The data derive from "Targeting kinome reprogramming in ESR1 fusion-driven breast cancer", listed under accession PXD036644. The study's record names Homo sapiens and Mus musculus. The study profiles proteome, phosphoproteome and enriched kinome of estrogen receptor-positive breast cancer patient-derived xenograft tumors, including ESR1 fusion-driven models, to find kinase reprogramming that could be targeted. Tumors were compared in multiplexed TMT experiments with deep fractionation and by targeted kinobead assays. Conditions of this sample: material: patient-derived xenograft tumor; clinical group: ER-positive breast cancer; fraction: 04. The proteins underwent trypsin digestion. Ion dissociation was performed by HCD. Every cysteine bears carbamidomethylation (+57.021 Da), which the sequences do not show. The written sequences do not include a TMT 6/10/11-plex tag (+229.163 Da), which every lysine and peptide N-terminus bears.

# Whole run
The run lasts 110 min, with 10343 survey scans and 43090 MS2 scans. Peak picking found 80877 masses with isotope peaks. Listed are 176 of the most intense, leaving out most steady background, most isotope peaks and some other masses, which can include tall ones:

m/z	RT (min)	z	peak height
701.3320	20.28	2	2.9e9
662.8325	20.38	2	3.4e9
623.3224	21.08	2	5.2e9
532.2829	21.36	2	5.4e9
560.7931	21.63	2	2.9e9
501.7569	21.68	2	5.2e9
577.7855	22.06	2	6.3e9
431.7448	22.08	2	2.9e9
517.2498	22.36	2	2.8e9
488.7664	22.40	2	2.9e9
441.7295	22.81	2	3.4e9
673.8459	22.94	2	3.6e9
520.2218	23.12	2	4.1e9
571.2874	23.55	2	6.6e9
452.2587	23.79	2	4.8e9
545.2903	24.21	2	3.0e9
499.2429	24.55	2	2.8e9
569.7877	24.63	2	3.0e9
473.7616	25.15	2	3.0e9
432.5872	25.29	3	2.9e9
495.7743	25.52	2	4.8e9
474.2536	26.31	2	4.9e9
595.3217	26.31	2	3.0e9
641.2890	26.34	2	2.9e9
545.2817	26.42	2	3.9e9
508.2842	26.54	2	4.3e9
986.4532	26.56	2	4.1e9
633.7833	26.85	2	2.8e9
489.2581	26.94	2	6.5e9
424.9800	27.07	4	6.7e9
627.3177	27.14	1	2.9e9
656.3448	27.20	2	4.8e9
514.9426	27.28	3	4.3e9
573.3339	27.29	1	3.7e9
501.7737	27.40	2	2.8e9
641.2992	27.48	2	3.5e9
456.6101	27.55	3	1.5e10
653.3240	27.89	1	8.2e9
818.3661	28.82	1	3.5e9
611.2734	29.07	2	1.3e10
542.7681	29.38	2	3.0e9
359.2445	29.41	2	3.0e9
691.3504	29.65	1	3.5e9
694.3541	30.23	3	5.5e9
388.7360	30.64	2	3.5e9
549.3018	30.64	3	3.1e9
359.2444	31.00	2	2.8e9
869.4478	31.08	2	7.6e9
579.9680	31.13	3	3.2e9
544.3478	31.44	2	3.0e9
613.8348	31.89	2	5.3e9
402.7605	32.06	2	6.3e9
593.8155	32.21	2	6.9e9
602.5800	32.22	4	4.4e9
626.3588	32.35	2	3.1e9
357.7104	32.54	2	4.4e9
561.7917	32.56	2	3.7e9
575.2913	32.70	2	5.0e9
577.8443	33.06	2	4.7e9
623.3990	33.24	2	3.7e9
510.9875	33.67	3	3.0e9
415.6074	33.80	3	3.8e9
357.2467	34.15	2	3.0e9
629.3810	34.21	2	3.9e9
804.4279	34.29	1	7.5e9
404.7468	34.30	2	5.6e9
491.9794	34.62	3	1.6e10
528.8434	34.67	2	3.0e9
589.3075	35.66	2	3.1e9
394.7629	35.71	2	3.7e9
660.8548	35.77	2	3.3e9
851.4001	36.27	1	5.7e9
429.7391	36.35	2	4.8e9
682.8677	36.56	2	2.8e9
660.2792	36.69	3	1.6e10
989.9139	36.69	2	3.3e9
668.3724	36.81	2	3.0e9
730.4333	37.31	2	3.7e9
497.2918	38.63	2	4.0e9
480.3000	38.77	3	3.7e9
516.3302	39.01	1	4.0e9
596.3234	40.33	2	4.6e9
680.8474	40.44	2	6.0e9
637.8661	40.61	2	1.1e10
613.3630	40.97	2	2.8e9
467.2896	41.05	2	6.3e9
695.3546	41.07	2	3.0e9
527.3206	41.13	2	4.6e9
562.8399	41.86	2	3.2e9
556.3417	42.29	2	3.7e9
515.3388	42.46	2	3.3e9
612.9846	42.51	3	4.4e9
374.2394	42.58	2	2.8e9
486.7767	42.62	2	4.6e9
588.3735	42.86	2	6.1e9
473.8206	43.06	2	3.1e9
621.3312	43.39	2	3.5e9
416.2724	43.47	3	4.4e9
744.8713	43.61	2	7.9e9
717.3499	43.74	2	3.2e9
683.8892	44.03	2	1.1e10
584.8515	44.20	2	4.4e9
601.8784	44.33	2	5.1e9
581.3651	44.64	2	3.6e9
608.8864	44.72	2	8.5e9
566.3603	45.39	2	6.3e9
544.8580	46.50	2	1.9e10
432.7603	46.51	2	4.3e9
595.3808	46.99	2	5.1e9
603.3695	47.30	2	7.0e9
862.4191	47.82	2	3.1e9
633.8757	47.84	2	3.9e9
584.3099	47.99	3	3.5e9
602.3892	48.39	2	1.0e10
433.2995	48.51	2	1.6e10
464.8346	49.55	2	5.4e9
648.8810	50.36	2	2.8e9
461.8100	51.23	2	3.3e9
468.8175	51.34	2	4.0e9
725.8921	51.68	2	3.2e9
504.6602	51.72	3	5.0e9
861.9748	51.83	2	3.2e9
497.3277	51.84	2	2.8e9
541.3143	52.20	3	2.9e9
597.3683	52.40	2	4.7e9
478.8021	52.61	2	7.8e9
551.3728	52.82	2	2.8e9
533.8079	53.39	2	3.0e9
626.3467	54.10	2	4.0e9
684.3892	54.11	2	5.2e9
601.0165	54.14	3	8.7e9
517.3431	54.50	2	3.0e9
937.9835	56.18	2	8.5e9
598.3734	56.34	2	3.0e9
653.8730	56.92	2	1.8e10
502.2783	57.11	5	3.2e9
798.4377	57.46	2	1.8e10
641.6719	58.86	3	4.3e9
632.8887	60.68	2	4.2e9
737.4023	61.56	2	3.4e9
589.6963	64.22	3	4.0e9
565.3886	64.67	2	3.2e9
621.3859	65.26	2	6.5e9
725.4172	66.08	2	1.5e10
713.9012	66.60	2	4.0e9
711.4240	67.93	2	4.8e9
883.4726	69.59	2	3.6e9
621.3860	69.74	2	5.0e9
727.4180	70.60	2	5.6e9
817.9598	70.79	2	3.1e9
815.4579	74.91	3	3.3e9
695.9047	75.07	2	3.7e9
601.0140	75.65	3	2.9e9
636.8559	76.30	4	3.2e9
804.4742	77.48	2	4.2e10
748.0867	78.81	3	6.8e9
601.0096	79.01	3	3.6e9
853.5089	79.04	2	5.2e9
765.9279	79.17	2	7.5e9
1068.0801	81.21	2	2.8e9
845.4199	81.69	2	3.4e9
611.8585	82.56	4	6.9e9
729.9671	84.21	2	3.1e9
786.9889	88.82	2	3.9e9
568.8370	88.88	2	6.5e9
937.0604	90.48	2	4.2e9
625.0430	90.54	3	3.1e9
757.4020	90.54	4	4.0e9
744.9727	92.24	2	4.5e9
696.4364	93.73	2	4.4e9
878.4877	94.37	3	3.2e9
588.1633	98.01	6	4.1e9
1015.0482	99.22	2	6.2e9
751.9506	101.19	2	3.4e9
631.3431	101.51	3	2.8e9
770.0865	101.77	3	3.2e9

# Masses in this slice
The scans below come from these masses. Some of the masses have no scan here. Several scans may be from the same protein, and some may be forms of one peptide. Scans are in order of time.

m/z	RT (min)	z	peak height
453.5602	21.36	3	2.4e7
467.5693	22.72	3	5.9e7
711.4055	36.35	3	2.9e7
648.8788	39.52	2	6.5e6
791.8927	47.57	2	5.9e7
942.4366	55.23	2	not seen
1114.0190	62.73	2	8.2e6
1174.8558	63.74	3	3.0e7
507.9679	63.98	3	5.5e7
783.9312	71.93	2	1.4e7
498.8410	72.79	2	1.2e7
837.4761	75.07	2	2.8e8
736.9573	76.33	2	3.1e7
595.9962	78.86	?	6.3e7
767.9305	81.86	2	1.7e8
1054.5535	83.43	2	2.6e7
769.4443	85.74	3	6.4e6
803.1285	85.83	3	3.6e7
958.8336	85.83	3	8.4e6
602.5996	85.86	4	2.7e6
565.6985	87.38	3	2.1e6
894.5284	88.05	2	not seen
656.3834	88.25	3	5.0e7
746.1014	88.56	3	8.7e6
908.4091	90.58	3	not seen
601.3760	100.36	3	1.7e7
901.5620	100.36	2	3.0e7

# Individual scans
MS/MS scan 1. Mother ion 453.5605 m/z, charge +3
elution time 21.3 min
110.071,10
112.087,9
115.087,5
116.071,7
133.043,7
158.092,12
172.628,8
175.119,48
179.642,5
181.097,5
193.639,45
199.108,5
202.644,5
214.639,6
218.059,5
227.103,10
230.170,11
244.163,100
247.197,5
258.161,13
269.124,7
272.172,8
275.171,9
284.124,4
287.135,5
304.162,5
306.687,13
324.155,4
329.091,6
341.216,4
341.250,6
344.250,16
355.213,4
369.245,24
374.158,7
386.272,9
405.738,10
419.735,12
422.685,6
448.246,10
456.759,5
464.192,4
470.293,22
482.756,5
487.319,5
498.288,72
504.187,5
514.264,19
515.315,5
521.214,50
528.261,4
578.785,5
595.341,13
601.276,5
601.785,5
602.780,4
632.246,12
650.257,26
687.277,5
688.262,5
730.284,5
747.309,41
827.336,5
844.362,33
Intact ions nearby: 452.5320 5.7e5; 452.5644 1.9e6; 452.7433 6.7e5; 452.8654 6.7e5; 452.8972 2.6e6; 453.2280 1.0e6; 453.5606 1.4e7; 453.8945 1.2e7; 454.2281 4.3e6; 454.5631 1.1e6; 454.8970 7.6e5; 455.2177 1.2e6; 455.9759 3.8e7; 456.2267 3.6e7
Proposed sequence: REPPEGCER [very strong]
Source protein: Glucocorticoid-induced transcript 1 protein (GLCCI1, Q86VQ1, Homo sapiens) (or a close relative)
Matched peaks: 498.288 b2-17; 521.214 y4; 175.119 y1; 193.639 b1^2; 747.309 y6; 844.362 y7; 650.257 y5; 258.161 b2^2; 595.341 b3-17; 306.687 b3^2; 419.735 b5^2; 632.246 y5-18; 158.092 y1-17; 230.170 intact tag; 448.246 b6^2; 227.103 int(EP); 386.272 b1; 112.087 immonium R-17; 133.043 immonium C(cam); 374.158 y6^2; 422.685 y7^2; 287.135 y2-17; 199.108 int(EP-28); 304.162 y2; 730.284 y6-17; 515.315 b2; 218.059 int(GC); 827.336 y7-17; 487.319 a2; 504.187 y4-17; 284.124 int(PEG); 528.261 b7^2; 355.213 b4^2; 464.192 y3; 324.155 int(EPP)

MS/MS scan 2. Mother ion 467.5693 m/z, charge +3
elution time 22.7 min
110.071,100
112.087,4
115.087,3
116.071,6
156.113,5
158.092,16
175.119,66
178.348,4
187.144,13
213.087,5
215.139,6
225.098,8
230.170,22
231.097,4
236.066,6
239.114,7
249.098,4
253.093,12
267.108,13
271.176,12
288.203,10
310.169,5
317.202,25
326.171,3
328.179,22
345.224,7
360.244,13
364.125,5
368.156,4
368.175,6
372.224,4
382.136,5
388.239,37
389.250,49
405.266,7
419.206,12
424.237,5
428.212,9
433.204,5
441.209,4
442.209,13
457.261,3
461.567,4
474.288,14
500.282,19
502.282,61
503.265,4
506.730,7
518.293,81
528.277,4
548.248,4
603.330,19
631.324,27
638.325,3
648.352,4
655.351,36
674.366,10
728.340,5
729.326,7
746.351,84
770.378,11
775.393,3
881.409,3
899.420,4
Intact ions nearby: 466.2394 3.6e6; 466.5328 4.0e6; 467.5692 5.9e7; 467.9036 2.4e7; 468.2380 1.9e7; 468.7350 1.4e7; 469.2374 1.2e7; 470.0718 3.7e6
Proposed sequence: SANEDHETIR [very strong]
Source protein: eIF5-mimic protein 1 (BZW2, Q9Y6E2, Homo sapiens)
Matched peaks: 110.071 immonium H; 746.351 b5; 518.293 y4; 175.119 y1; 502.282 b3; 389.250 y3; 388.239 b2; 655.351 y5; 631.324 b4; 317.202 b1; 230.170 intact tag; 328.179 y5^2; 603.330 a4; 500.282 y4-18; 158.092 y1-17; 474.288 a3; 267.108 int(HE); 442.209 b6^2; 360.244 a2; 187.144 int(TI-28); 271.176 y2-17; 253.093 int(DH); 770.378 y6; 288.203 y2; 225.098 int(DH-28); 506.730 b7^2; 239.114 int(HE-28); 729.326 b5-17; 215.139 int(TI); 213.087 int(ET-18); 433.204 b6-18^2; 382.136 int(EDH); 728.340 b5-18; 364.125 int(EDH-18); 249.098 int(HE-18); 548.248 b8-18^2; 231.097 int(ET); 368.156 int(HET); 899.420 y7; 112.087 immonium R-17; 461.567 parent-18^3; 372.224 y3-17; 441.209 y7-18^2; 881.409 y7-18; 638.325 y5-17

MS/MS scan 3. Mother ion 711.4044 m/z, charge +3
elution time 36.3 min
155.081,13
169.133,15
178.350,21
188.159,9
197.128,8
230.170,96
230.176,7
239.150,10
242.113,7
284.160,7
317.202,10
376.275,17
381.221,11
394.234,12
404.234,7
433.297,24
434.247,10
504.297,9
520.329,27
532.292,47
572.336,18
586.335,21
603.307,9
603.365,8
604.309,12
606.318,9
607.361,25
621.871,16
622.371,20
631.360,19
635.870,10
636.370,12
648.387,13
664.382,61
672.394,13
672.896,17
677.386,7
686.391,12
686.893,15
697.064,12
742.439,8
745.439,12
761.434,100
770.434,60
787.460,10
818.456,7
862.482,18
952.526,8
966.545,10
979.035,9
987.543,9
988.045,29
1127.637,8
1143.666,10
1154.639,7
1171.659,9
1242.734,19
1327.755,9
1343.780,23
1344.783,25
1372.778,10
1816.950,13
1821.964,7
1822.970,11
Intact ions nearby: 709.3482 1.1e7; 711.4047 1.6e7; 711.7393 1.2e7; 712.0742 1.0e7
Proposed sequence: SSQVRPVSTVTPGSSGK [very strong]
Source protein: Treacle protein (Tcof1, O08784, Mus musculus)
Matched peaks: 761.434 y6; 230.170 intact tag; 664.382 y5; 770.434 b5-17; 532.292 b3; 520.329 y3; 607.361 y4; 433.297 y2; 586.335 b9^2; 631.360 b4; 862.482 y7; 376.275 y1; 686.893 b11^2 iso1; 169.133 int(PV-28); 155.081 int(PG); 636.370 b10^2 iso1; 394.234 b5^2; 686.391 b11^2; 381.221 y6^2; 635.870 b10^2; 434.247 b6-17^2; 787.460 b5; 1143.666 a9; 317.202 b1; 504.297 a3; 1171.659 b9; 603.365 a4; 197.128 int(PV); 242.113 int(PGS); 677.386 b11-18^2; 1154.639 b9-17; 284.160 int(PVS); 404.234 b2

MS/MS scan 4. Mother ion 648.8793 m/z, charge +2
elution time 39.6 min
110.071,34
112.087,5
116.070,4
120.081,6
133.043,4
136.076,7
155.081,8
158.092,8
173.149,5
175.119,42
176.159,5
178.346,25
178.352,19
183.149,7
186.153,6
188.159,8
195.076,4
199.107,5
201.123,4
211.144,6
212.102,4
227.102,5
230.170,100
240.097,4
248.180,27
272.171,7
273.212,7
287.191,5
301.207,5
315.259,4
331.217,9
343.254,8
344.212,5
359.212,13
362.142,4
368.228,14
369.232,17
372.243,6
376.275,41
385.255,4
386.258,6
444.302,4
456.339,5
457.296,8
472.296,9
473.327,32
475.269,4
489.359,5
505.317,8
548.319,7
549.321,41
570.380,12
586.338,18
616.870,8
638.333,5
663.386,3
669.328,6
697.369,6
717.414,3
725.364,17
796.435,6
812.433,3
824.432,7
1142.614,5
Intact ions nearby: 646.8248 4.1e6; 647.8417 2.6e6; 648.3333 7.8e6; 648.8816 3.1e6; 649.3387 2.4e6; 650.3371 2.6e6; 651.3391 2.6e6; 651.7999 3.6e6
Proposed sequence: GSTYSVPK [very strong]
Source protein: Spermatogenesis-associated protein 33 (SPATA33, Q96N06, Homo sapiens)
Matched peaks: 230.170 intact tag; 376.275 y1; 473.327 y2; 725.364 b5; 136.076 immonium Y; 824.432 b6; 796.435 a6; 697.369 a5; 638.333 b4; 287.191 b1; 475.269 b3

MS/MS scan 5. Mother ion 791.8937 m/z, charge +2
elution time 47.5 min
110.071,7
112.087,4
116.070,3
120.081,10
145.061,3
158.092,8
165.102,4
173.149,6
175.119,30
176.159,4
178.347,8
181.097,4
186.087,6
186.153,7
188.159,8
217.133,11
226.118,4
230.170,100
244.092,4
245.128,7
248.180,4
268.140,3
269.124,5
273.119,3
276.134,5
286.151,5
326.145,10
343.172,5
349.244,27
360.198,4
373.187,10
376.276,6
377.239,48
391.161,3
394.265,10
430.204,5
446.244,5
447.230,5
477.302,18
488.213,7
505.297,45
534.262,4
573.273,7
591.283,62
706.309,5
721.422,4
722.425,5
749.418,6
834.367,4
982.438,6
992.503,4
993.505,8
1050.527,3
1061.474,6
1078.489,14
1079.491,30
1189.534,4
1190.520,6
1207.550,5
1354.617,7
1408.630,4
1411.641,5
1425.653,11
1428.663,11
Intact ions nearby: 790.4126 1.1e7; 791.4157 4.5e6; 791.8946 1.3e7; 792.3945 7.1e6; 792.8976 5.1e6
Proposed sequence: FQPFQDGSSGQR [very strong]
Source protein: MMS19 nucleotide excision repair protein homolog (Mms19, Q9D071, Mus musculus)
Matched peaks: 230.170 intact tag; 591.283 y6; 377.239 b1; 505.297 b2; 175.119 y1; 349.244 a1; 477.302 a2; 1078.489 y10; 217.133 int(PF-28); 120.081 immonium F; 373.187 int(QPF); 158.092 y1-17; 488.213 int(PFQD); 245.128 int(PF); 573.273 y6-18; 186.087 int(GQ); 749.418 b4; 706.309 y7; 286.151 y2-17; 447.230 y4; 276.134 int(FQ); 343.172 y3-17; 430.204 y4-17; 360.198 y3; 226.118 int(QP); 244.092 int(QD); 112.087 immonium R-17; 834.367 y8; 721.422 a4; 992.503 b6; 534.262 y5; 273.119 int(SGQ); 391.161 int(FQD); 145.061 int(GS)

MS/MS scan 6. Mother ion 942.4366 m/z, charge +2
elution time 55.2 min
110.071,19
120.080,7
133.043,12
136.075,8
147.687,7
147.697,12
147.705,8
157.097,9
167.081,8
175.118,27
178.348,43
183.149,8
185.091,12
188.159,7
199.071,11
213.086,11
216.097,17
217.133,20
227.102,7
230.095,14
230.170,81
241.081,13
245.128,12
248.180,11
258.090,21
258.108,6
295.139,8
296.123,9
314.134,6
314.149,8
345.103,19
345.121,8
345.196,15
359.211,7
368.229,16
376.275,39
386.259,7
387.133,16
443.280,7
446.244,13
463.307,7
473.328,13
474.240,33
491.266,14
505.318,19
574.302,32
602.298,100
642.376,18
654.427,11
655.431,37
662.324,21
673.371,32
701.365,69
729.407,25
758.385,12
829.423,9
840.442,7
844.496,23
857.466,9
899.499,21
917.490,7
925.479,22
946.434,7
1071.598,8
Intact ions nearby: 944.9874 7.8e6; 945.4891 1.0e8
Proposed sequence: no peptide assigned

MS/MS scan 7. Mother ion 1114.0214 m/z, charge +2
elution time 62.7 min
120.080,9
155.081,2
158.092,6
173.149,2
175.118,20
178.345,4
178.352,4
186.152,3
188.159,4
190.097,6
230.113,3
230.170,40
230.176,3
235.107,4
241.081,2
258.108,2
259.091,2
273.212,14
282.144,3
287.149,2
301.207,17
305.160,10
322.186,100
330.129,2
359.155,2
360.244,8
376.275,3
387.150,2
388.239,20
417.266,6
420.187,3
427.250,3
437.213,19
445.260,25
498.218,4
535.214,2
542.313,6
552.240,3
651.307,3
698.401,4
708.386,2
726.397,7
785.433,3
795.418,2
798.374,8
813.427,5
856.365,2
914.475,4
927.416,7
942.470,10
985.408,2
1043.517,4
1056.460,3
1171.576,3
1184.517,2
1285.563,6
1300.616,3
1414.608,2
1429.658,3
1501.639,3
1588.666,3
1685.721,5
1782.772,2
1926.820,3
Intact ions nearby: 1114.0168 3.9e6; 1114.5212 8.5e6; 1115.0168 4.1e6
Proposed sequence: ASGPPSSETQEEFVDDFR [very strong]
Source protein: CAP-Gly domain-containing linker protein 1 (Clip1, Q922J3, Mus musculus)
Matched peaks: 322.186 y2; 230.170 intact tag; 445.260 b3; 388.239 b2; 175.118 y1; 437.213 y3; 301.207 b1; 273.212 a1; 942.470 b8; 305.160 y2-17; 120.080 immonium F; 360.244 a2; 798.374 y6; 927.416 y7; 726.397 b6; 542.313 b4; 1285.563 y10; 417.266 a3; 158.092 y1-17; 813.427 b7; 1685.721 y14; 1043.517 b9; 914.475 a8; 698.401 a6; 498.218 int(PPSSE); 1171.576 b10; 1501.639 y12; 552.240 y4; 1300.616 b11; 1429.658 b12; 230.113 int(TQ); 651.307 y5; 785.433 a7; 1588.666 y13; 427.250 b3-18; 1056.460 y8; 1926.820 y17; 282.144 int(PPS); 420.187 y3-17; 387.150 int(QEE); 1782.772 y15; 155.081 int(GP); 330.129 int(VDD); 258.108 int(QE); 359.155 int(ETQ); 795.418 b7-18; 1414.608 y11; 535.214 y4-17; 1184.517 y9; 708.386 b6-18; 259.091 int(EE); 241.081 int(EE-18)

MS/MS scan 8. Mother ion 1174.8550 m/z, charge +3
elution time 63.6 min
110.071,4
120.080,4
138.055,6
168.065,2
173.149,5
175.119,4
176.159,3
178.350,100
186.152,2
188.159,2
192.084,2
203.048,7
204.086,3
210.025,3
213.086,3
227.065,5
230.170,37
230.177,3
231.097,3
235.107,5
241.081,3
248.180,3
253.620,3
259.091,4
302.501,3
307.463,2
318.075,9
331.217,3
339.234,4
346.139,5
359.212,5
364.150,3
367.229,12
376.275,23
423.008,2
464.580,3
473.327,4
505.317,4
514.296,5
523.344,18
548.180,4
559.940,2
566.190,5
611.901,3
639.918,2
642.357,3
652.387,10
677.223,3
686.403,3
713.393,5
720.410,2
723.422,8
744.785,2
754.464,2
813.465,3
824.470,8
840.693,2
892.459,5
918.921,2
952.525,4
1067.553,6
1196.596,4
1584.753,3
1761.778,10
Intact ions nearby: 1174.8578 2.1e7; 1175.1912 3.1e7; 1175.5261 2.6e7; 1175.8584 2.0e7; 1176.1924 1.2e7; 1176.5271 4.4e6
Proposed sequence: not identified

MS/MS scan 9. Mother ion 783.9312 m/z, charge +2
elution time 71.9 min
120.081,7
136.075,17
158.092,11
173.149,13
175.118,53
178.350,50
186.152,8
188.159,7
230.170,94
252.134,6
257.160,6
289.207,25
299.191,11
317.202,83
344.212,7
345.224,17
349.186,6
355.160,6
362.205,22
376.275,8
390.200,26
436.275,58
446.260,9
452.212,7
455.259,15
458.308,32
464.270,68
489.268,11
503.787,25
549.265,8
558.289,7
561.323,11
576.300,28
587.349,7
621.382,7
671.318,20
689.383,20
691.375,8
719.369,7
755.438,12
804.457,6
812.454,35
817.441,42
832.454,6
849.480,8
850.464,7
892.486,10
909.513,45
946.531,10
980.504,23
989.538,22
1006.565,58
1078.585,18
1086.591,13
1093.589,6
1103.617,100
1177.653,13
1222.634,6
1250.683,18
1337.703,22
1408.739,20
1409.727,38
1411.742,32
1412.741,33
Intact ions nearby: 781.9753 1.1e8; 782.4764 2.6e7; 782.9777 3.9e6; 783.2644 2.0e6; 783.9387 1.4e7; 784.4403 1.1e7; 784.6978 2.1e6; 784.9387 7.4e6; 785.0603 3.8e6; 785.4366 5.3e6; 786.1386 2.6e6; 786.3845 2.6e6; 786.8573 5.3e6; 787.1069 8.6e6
Proposed sequence: CVSIQYLEAVR [very strong]
Source protein: Aminoacylase-1 (ACY1, Q03154, Homo sapiens)
Matched peaks: 230.170 intact tag; 175.118 y1; 817.441 b5; 576.300 b3; 390.200 b1; 980.504 b6; 362.205 a1; 689.383 b4; 1078.585 y9; 136.075 immonium Y; 345.224 y3; 1177.653 y10; 158.092 y1-17; 489.268 b2; 558.289 b3-18; 587.349 y5; 1222.634 b8; 1093.589 b7; 257.160 y2-17
Likely interfering peptide: SFPPPGPAEGLLR [z=2] - 458.308 y4; 464.270 b2; 561.323 b3; 755.438 y7; 909.513 y9; 1006.565 y10; 1103.617 y11; 1250.683 y12

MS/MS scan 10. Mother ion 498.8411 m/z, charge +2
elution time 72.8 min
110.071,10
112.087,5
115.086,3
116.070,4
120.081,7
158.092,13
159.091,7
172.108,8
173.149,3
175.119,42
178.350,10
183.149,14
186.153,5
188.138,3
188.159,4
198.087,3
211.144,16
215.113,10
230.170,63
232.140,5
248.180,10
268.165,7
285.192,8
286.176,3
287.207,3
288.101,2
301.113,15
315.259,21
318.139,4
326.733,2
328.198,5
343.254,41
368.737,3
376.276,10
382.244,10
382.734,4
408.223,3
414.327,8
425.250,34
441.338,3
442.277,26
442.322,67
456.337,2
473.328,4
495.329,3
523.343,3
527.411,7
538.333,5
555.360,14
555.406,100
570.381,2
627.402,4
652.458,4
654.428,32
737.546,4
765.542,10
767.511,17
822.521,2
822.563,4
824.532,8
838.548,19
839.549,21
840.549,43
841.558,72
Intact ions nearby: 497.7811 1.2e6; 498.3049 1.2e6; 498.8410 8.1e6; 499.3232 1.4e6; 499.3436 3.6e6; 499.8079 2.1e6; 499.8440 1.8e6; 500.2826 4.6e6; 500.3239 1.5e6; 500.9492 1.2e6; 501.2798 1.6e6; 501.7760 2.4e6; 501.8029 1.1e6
Proposed sequence: LVLPLGR [very strong]
Source protein: Nephronectin (NPNT, Q6UXI9, Homo sapiens)
Matched peaks: 555.406 b3; 442.322 b2; 230.170 intact tag; 175.119 y1; 343.254 b1; 425.250 y4-17; 654.428 y6; 442.277 y4; 315.259 a1; 211.144 int(LP); 555.360 y5; 183.149 int(LP-28); 158.092 y1-17; 765.542 b5; 215.113 y2-17; 414.327 a2; 268.165 int(PLG); 527.411 a3; 112.087 immonium R-17; 232.140 y2; 538.333 y5-17; 328.198 y3-17; 737.546 a5; 652.458 b4; 822.563 b6

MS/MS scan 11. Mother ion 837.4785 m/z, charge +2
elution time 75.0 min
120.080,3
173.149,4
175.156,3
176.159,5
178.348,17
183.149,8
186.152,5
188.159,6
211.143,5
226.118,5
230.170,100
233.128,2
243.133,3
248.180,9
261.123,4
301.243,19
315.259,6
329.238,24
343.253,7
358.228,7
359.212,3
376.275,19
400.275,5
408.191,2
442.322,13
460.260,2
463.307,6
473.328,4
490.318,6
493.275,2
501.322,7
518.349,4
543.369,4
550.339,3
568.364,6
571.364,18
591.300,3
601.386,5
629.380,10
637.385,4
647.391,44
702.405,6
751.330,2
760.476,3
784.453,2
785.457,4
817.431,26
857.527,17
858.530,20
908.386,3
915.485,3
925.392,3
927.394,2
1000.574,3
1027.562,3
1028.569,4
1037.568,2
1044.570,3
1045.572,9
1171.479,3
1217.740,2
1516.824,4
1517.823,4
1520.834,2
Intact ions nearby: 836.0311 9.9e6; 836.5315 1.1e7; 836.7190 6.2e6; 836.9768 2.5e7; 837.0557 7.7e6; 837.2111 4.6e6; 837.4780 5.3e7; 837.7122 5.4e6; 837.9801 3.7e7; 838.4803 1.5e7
Proposed sequence: VLEMDPLPSSK [very strong]
Source protein: Spermatid perinuclear RNA-binding protein (STRBP, Q96SI9, Homo sapiens)
Matched peaks: 230.170 intact tag; 647.391 y4; 817.431 b5; 329.238 b1; 301.243 a1; 376.275 y1; 571.364 b3; 857.527 y6; 442.322 b2; 629.380 y4-18; 463.307 y2; 702.405 b4; 1028.569 b7 iso1; 543.369 a3; 1027.562 b7; 760.476 y5; 550.339 y3

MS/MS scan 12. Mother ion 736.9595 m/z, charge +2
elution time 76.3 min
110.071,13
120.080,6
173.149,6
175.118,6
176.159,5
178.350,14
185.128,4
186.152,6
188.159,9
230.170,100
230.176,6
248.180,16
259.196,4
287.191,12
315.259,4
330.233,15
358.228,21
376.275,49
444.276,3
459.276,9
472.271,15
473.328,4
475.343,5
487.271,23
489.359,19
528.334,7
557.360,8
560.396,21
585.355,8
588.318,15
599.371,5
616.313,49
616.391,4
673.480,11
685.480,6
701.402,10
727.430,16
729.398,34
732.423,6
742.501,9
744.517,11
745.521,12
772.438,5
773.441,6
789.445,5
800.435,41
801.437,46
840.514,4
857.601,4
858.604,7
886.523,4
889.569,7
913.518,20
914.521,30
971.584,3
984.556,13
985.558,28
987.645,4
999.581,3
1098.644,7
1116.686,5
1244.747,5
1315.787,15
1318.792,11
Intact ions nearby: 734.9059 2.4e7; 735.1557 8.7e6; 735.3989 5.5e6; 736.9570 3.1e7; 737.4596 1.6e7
Proposed sequence: GAEELALALK [very strong]
Source protein: Leucine-rich repeat-containing protein 45 (LRRC45, Q96CN5, Homo sapiens)
Matched peaks: 230.170 intact tag; 616.313 b4; 376.275 y1; 800.435 b6; 729.398 b5; 487.271 b3; 358.228 b2; 560.396 y3; 913.518 b7; 489.359 y2; 588.318 a4; 330.233 a2; 984.556 b8; 287.191 b1; 744.517 y5; 673.480 y4; 701.402 a5; 459.276 a3; 585.355 y9-17^2; 772.438 a6; 259.196 a1; 857.601 y6; 185.128 int(LA)

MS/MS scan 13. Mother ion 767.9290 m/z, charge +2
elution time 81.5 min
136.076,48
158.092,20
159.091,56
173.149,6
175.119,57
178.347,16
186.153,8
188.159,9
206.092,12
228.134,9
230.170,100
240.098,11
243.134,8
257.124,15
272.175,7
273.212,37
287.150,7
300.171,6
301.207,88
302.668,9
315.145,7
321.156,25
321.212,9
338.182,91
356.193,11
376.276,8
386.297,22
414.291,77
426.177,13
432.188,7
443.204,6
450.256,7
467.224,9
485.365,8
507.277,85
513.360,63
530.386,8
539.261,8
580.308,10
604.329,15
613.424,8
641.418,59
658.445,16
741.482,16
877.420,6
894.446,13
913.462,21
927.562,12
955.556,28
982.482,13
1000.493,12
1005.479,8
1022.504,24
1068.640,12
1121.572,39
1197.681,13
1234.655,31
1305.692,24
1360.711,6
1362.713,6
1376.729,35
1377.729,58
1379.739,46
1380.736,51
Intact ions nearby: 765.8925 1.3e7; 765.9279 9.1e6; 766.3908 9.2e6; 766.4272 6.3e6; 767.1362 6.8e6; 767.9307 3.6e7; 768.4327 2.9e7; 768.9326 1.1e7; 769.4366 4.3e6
Proposed sequence: AIVQQWLEYR [very strong]
Source protein: Eukaryotic translation elongation factor 1 epsilon-1 (EEF1E1, O43324, Homo sapiens)
Matched peaks: 230.170 intact tag; 338.182 y2; 301.207 b1; 414.291 b2; 513.360 b3; 641.418 b4; 175.119 y1; 159.091 immonium W; 136.076 immonium Y; 1121.572 y8; 273.212 a1; 1234.655 y9; 955.556 b6; 321.156 y2-17; 1022.504 y7; 386.297 a2; 158.092 y1-17; 257.124 int(QQ); 894.446 y6; 1197.681 b8; 927.562 a6; 1068.640 b7; 356.193 int(VQQ); 580.308 y4; 228.134 int(VQ); 467.224 y3; 1005.479 y7-17; 485.365 a3; 613.424 a4; 243.134 int(LE); 272.175 int(WL-28); 287.150 int(QW-28); 315.145 int(QW); 877.420 y6-17; 300.171 int(WL); 443.204 int(QQW)

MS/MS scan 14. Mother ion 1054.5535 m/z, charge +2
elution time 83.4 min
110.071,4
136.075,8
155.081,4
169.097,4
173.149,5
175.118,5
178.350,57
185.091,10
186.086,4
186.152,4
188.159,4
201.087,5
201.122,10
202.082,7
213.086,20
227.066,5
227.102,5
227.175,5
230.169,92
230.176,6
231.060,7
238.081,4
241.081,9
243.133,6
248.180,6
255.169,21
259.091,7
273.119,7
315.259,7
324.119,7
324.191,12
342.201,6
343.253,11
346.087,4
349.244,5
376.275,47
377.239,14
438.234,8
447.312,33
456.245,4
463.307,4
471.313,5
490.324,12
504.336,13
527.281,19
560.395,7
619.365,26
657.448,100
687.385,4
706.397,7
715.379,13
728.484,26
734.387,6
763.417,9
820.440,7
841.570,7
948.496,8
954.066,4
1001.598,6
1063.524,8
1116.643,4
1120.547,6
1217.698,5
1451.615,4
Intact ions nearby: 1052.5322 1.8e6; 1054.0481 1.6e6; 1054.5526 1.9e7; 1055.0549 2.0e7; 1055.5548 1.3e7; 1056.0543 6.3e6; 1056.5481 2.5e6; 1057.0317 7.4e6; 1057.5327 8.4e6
Proposed sequence: no confident match

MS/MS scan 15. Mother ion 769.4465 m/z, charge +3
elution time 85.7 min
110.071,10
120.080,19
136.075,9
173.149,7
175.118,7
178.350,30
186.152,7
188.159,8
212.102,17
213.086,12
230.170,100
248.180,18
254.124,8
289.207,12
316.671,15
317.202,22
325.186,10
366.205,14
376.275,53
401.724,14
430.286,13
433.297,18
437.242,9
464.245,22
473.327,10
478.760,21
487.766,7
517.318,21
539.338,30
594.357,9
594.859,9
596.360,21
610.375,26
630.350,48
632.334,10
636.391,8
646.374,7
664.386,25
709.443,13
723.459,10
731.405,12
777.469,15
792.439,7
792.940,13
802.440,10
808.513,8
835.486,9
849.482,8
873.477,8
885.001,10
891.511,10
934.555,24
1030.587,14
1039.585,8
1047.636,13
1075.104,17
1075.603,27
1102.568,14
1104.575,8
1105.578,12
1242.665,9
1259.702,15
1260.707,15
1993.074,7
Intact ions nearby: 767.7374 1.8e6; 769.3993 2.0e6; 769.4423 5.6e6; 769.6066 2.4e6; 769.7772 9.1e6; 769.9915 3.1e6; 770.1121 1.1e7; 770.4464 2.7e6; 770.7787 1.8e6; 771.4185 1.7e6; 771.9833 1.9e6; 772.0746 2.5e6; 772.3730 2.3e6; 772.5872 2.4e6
Proposed sequence: SLSFLNRPDLPNLAYK [very strong]
Source protein: Palmitoyl-protein thioesterase ABHD10, mitochondrial (ABHD10, Q9NUJ1, Homo sapiens)
Matched peaks: 230.170 intact tag; 376.275 y1; 630.350 b9^2; 539.338 y2; 610.375 y3; 664.386 b4; 934.555 y6; 317.202 b1; 517.318 b3; 120.080 immonium F; 777.469 b5; 1260.707 b9 iso1; 1259.702 b9; 1030.587 b7-17; 1047.636 y7; 792.940 b12^2 iso1; 430.286 b2; 289.207 a1; 891.511 b6; 325.186 int(LPN); 723.459 y4; 136.075 immonium Y; 1242.665 b9-17; 636.391 a4; 792.439 b12^2; 646.374 b4-18

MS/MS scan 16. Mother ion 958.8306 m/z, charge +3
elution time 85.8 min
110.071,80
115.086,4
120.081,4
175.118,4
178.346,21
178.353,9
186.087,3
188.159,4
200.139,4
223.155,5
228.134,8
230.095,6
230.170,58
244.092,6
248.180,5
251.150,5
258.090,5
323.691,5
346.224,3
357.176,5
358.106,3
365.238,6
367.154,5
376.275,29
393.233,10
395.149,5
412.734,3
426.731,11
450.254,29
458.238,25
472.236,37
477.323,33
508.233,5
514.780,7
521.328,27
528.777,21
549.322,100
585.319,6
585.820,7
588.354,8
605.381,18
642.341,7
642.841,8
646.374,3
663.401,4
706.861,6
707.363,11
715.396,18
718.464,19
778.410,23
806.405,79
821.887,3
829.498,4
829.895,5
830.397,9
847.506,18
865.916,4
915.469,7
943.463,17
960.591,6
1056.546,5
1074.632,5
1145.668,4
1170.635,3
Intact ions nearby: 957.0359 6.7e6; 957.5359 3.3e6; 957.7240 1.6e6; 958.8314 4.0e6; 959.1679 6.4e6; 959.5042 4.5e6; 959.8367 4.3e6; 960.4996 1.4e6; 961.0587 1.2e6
Proposed sequence: YGVPCHLLNEMDAANIELQTK [very strong]
Source protein: Ubiquitin carboxyl-terminal hydrolase 40 (USP40, Q9NVE5, Homo sapiens)
Matched peaks: 549.322 b3; 110.071 immonium H; 806.405 b5; 230.170 intact tag; 472.236 b6^2; 477.323 y2; 376.275 y1; 450.254 b2; 521.328 a3; 778.410 a5; 528.777 b7^2; 718.464 y4; 605.381 y3; 847.506 y5; 943.463 b6; 393.233 b1; 830.397 b12^2 iso1; 642.841 b9^2 iso1; 588.354 y3-17; 228.134 int(LN); 915.469 a6; 642.341 b9^2; 585.820 b8^2 iso1; 244.092 int(NE); 230.095 int(PC-28); 706.861 b10^2; 585.319 b8^2; 960.591 y6; 365.238 a1; 395.149 int(PCH); 258.090 int(PC); 829.895 b12^2; 251.150 int(HL); 357.176 int(LNE); 1056.546 b7; 1074.632 y7; 223.155 int(HL-28); 508.233 int(PCHL); 200.139 int(LN-28); 829.498 y5-18; 1145.668 y8; 646.374 b4; 186.087 int(AN)

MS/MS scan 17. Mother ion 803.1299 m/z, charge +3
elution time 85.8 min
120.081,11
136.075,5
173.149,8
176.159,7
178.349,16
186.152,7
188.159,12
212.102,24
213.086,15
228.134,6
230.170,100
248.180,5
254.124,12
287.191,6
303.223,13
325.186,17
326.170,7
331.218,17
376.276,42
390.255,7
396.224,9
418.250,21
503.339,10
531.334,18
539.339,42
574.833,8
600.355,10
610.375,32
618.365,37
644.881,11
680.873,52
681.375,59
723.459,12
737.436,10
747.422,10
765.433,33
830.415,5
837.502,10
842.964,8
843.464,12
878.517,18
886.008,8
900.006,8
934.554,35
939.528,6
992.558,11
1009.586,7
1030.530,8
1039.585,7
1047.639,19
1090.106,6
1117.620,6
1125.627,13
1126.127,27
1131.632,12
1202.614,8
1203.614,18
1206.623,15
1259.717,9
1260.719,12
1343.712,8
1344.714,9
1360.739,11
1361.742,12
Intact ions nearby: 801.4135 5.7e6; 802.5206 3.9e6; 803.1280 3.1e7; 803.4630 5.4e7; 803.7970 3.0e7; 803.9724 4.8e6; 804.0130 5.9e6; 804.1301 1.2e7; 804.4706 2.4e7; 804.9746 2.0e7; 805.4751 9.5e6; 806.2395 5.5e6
Against scan 15, this peptide measures about 101.05 Da heavier. Recurring here: scan 15's y1, y2, y3, y4, y6 and y7. Moved by the same mass: that scan's b1 to 418.250 (b2 here), b2 to 531.334 (b3 here), b3 to 618.365 (b4 here), b4 to 765.433 (b5 here), b5 to 878.517 (b6 here).
Proposed sequence: TSLSFLNRPDLPNLAYK [very strong]
Source protein: Palmitoyl-protein thioesterase ABHD10, mitochondrial (ABHD10, Q9NUJ1, Homo sapiens)
Matched peaks: 230.170 intact tag; 681.375 b10^2 iso1; 680.873 b10^2; 539.339 y2; 376.276 y1; 618.365 b4; 934.554 y6; 765.433 b5; 610.375 y3; 212.102 int(PN); 418.250 b2; 1047.639 y7; 531.334 b3; 878.517 b6; 331.218 b1; 325.186 int(LPN); 213.086 int(PD); 303.223 a1; 1131.632 b8-17; 723.459 y4; 843.464 b13^2 iso1; 1260.719 y9 iso1; 1361.742 b10 iso1; 120.081 immonium F; 992.558 b7; 1360.739 b10; 600.355 b4-18; 747.422 b5-18; 837.502 y5; 503.339 a3; 737.436 a5; 1259.717 y9; 396.224 int(PNLA); 1344.714 b10-17 iso1; 1343.712 b10-17; 574.833 b8^2; 842.964 b13^2; 326.170 int(PDL); 390.255 a2; 228.134 int(LN); 136.075 immonium Y

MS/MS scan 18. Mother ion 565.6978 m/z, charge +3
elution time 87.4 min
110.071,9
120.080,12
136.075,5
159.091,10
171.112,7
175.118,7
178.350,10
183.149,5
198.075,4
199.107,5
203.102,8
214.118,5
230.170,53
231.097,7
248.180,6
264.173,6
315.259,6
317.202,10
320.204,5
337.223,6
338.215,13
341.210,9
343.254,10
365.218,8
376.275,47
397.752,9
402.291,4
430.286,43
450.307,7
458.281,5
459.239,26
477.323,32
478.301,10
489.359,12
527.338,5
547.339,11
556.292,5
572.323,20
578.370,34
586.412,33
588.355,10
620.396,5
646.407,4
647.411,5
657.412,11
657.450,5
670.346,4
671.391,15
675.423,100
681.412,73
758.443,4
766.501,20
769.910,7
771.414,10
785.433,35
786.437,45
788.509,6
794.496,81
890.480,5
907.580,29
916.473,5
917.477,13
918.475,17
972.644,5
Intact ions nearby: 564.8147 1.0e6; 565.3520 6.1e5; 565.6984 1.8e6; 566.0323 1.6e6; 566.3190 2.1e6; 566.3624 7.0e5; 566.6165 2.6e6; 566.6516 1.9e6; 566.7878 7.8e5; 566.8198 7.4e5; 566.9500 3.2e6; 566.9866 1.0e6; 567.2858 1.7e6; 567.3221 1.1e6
Proposed sequence: SLPPGLLLPTTK [very strong]
Source protein: Platelet glycoprotein Ib alpha chain (Gp1ba, O35930, Mus musculus)
Matched peaks: 675.423 y4; 794.496 b6; 681.412 b5; 230.170 intact tag; 376.275 y1; 430.286 b2; 578.370 y3; 477.323 y2; 907.580 b7; 766.501 a6; 338.215 y4^2; 657.412 y4-18; 478.301 int(PPGLL); 317.202 b1; 203.102 int(TT); 365.218 int(LPPG); 171.112 int(GL); 788.509 y5; 199.107 int(PT); 527.338 b3; 402.291 a2

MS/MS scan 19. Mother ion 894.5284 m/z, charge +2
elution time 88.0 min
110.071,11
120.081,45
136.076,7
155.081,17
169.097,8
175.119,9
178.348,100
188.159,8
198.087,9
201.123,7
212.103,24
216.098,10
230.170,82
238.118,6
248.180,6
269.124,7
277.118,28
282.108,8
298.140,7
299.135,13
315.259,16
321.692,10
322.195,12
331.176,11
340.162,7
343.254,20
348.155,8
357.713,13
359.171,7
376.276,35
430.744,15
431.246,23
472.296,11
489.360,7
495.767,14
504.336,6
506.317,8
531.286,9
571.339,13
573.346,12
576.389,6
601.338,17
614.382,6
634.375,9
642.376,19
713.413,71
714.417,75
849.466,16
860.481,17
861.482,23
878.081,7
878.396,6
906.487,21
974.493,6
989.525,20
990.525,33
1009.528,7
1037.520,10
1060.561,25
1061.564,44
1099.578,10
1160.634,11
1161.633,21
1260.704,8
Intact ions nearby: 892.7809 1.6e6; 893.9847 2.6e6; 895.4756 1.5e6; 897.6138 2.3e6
Proposed sequence: LEELQQELSLK [strong]
Source protein: Leucine-rich repeat-containing protein 45 (LRRC45, Q96CN5, Homo sapiens)
Matched peaks: 230.170 intact tag; 714.417 b4; 376.276 y1; 343.254 b1; 601.338 b3; 315.259 a1; 573.346 a3; 472.296 b2; 1099.578 b7; 489.360 y2; 576.389 y3

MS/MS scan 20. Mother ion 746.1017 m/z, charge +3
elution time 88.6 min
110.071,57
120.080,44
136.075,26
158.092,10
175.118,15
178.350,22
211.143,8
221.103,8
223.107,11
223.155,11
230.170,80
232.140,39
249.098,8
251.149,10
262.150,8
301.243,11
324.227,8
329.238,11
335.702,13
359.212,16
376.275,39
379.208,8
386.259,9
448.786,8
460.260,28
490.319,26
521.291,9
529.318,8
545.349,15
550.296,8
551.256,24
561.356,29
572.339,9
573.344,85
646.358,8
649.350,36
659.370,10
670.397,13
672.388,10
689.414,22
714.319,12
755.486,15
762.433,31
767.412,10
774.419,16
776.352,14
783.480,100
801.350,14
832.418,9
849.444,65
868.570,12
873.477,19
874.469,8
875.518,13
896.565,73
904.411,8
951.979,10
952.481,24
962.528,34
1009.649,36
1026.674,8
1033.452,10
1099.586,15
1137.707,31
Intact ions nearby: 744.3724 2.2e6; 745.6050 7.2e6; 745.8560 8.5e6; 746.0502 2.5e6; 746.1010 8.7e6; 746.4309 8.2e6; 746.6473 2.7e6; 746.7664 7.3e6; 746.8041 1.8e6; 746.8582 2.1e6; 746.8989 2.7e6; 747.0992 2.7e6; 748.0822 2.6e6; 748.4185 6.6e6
Proposed sequence: ETLPLLLQHLCQANK [very strong]
Source protein: MMS19 nucleotide excision repair protein homolog (Mms19, Q9D071, Mus musculus)
Matched peaks: 783.480 b5; 573.344 b3; 230.170 intact tag; 896.565 b6; 849.444 y5; 110.071 immonium H; 376.275 y1; 1009.649 b7; 962.528 y6; 1137.707 b8; 561.356 y3; 460.260 b2; 490.319 y2; 689.414 y4; 359.212 b1; 1099.586 y7; 755.486 a5; 545.349 a3; 670.397 b4; 868.570 a6; 223.155 int(HL-28); 251.149 int(HL); 672.388 y4-17; 832.418 y5-17; 324.227 int(LPL); 550.296 y7^2; 211.143 int(LP); 379.208 int(LQH)

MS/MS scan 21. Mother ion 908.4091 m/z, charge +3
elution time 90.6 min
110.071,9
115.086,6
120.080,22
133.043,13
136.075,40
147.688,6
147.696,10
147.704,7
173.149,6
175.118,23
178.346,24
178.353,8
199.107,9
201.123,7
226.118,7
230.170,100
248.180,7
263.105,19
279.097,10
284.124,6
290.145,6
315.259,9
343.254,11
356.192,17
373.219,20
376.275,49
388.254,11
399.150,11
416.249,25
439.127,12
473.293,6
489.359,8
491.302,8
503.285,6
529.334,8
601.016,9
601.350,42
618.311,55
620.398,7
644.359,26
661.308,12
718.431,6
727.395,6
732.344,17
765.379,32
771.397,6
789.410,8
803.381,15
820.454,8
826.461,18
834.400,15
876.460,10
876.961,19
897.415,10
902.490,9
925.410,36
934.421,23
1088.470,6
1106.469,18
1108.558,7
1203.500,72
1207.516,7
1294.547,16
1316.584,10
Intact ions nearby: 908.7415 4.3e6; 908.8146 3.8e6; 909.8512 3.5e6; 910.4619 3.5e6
Proposed sequence: ICDFCYDLLSTGDMAACQPTR [very strong]
Source protein: Pleckstrin homology domain-containing family F member 2 (Plekhf2, Q91WB4, Mus musculus)
Matched peaks: 230.170 intact tag; 1203.500 b7; 618.311 b3; 136.075 immonium Y; 925.410 b5; 765.379 b4; 175.118 y1; 934.421 y8; 120.080 immonium F; 373.219 y3; 1106.469 y10; 732.344 y6; 356.192 y3-17; 1294.547 y12; 803.381 y7; 133.043 immonium C(cam); 439.127 int(CYD); 661.308 y5; 343.254 b1; 279.097 int(YD); 1316.584 b8; 897.415 a5; 315.259 a1; 199.107 int(PT); 201.123 int(LS); 226.118 int(QP); 1207.516 y11; 503.285 b2; 1088.470 b6

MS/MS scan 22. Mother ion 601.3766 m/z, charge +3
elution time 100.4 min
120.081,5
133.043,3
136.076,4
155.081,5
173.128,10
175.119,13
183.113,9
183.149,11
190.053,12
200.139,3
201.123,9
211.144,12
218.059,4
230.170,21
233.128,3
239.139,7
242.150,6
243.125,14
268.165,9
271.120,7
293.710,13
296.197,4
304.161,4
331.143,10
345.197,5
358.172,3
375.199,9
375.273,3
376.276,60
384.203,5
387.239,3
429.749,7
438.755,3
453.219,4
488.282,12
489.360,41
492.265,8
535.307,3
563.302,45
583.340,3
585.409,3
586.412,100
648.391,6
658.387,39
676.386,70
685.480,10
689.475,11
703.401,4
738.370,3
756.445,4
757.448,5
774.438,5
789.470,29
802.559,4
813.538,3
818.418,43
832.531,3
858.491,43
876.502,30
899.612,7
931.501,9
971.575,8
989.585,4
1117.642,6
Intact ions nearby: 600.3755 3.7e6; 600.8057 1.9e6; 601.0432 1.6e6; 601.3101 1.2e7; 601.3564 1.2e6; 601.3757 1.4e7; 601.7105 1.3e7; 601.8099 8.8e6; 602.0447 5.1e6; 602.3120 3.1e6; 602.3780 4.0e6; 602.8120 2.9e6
Proposed sequence: DFALLSLQVPLK [very strong]
Source protein: Complement C4-A (C4A, P0C0L4, Homo sapiens) (or a close relative)
Matched peaks: 586.412 y3; 676.386 b4; 376.276 y1; 563.302 b3; 858.491 b6-18; 489.360 y2; 876.502 b6; 789.470 b5; 230.170 intact tag; 293.710 y3^2; 211.144 int(PL); 183.149 int(PL-28); 685.480 y4; 173.128 int(LS-28); 201.123 int(LS); 183.113 int(LS-18); 492.265 b2; 971.575 b7-18; 648.391 a4; 242.150 int(LQ); 1117.642 b8; 345.197 b1; 120.081 immonium F; 989.585 b7; 535.307 a3; 813.538 y5

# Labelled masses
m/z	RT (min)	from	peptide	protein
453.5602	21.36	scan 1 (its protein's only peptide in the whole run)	REPPEGCER	GLCCI1 (or a close relative) (rests on one peptide)
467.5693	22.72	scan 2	SANEDHETIR	BZW2
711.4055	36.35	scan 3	SSQVRPVSTVTPGSSGK	Tcof1
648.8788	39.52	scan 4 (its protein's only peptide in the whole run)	GSTYSVPK	SPATA33 (rests on one peptide)
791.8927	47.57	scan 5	FQPFQDGSSGQR	Mms19
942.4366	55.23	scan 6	not assigned	-
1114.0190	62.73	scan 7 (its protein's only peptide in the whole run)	ASGPPSSETQEEFVDDFR	Clip1 (rests on one peptide)
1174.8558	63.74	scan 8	not assigned	-
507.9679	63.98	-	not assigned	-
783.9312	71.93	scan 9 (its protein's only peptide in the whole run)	CVSIQYLEAVR	ACY1 (rests on one peptide)
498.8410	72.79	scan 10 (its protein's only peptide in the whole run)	LVLPLGR	NPNT (rests on one peptide)
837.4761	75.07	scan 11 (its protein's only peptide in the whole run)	VLEMDPLPSSK	STRBP (rests on one peptide)
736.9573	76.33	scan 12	GAEELALALK	LRRC45
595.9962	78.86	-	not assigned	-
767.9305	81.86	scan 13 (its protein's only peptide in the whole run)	AIVQQWLEYR	EEF1E1 (rests on one peptide)
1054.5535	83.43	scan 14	not assigned	-
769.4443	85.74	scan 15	SLSFLNRPDLPNLAYK	ABHD10
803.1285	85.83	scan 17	TSLSFLNRPDLPNLAYK	ABHD10
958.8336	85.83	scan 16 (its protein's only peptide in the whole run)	YGVPCHLLNEMDAANIELQTK	USP40 (rests on one peptide)
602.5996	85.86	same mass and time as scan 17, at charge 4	TSLSFLNRPDLPNLAYK	ABHD10
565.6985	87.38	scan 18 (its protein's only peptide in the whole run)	SLPPGLLLPTTK	Gp1ba (rests on one peptide)
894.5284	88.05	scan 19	LEELQQELSLK	LRRC45
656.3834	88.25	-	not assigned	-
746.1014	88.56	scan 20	ETLPLLLQHLCQANK	Mms19
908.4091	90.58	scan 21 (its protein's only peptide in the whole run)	ICDFCYDLLSTGDMAACQPTR	Plekhf2 (rests on one peptide)
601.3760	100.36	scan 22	DFALLSLQVPLK	C4A (or a close relative)
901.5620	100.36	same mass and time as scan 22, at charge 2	DFALLSLQVPLK	C4A (or a close relative)

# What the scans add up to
- Scans 5 and 20: 2 peptides of MMS19 nucleotide excision repair protein homolog (Mms19, Q9D071, Mus musculus). These scans cover residues 572-586 and 702-713 of its 1031 residues.
- Scans 12 and 19: 2 peptides of Leucine-rich repeat-containing protein 45 (LRRC45, Q96CN5, Homo sapiens). These scans cover residues 160-169 and 551-561 of its 670 residues.
- Scans 15 and 17: 2 peptides of Palmitoyl-protein thioesterase ABHD10, mitochondrial (ABHD10, Q9NUJ1, Homo sapiens). These scans cover residues 53-69 of its 306 residues.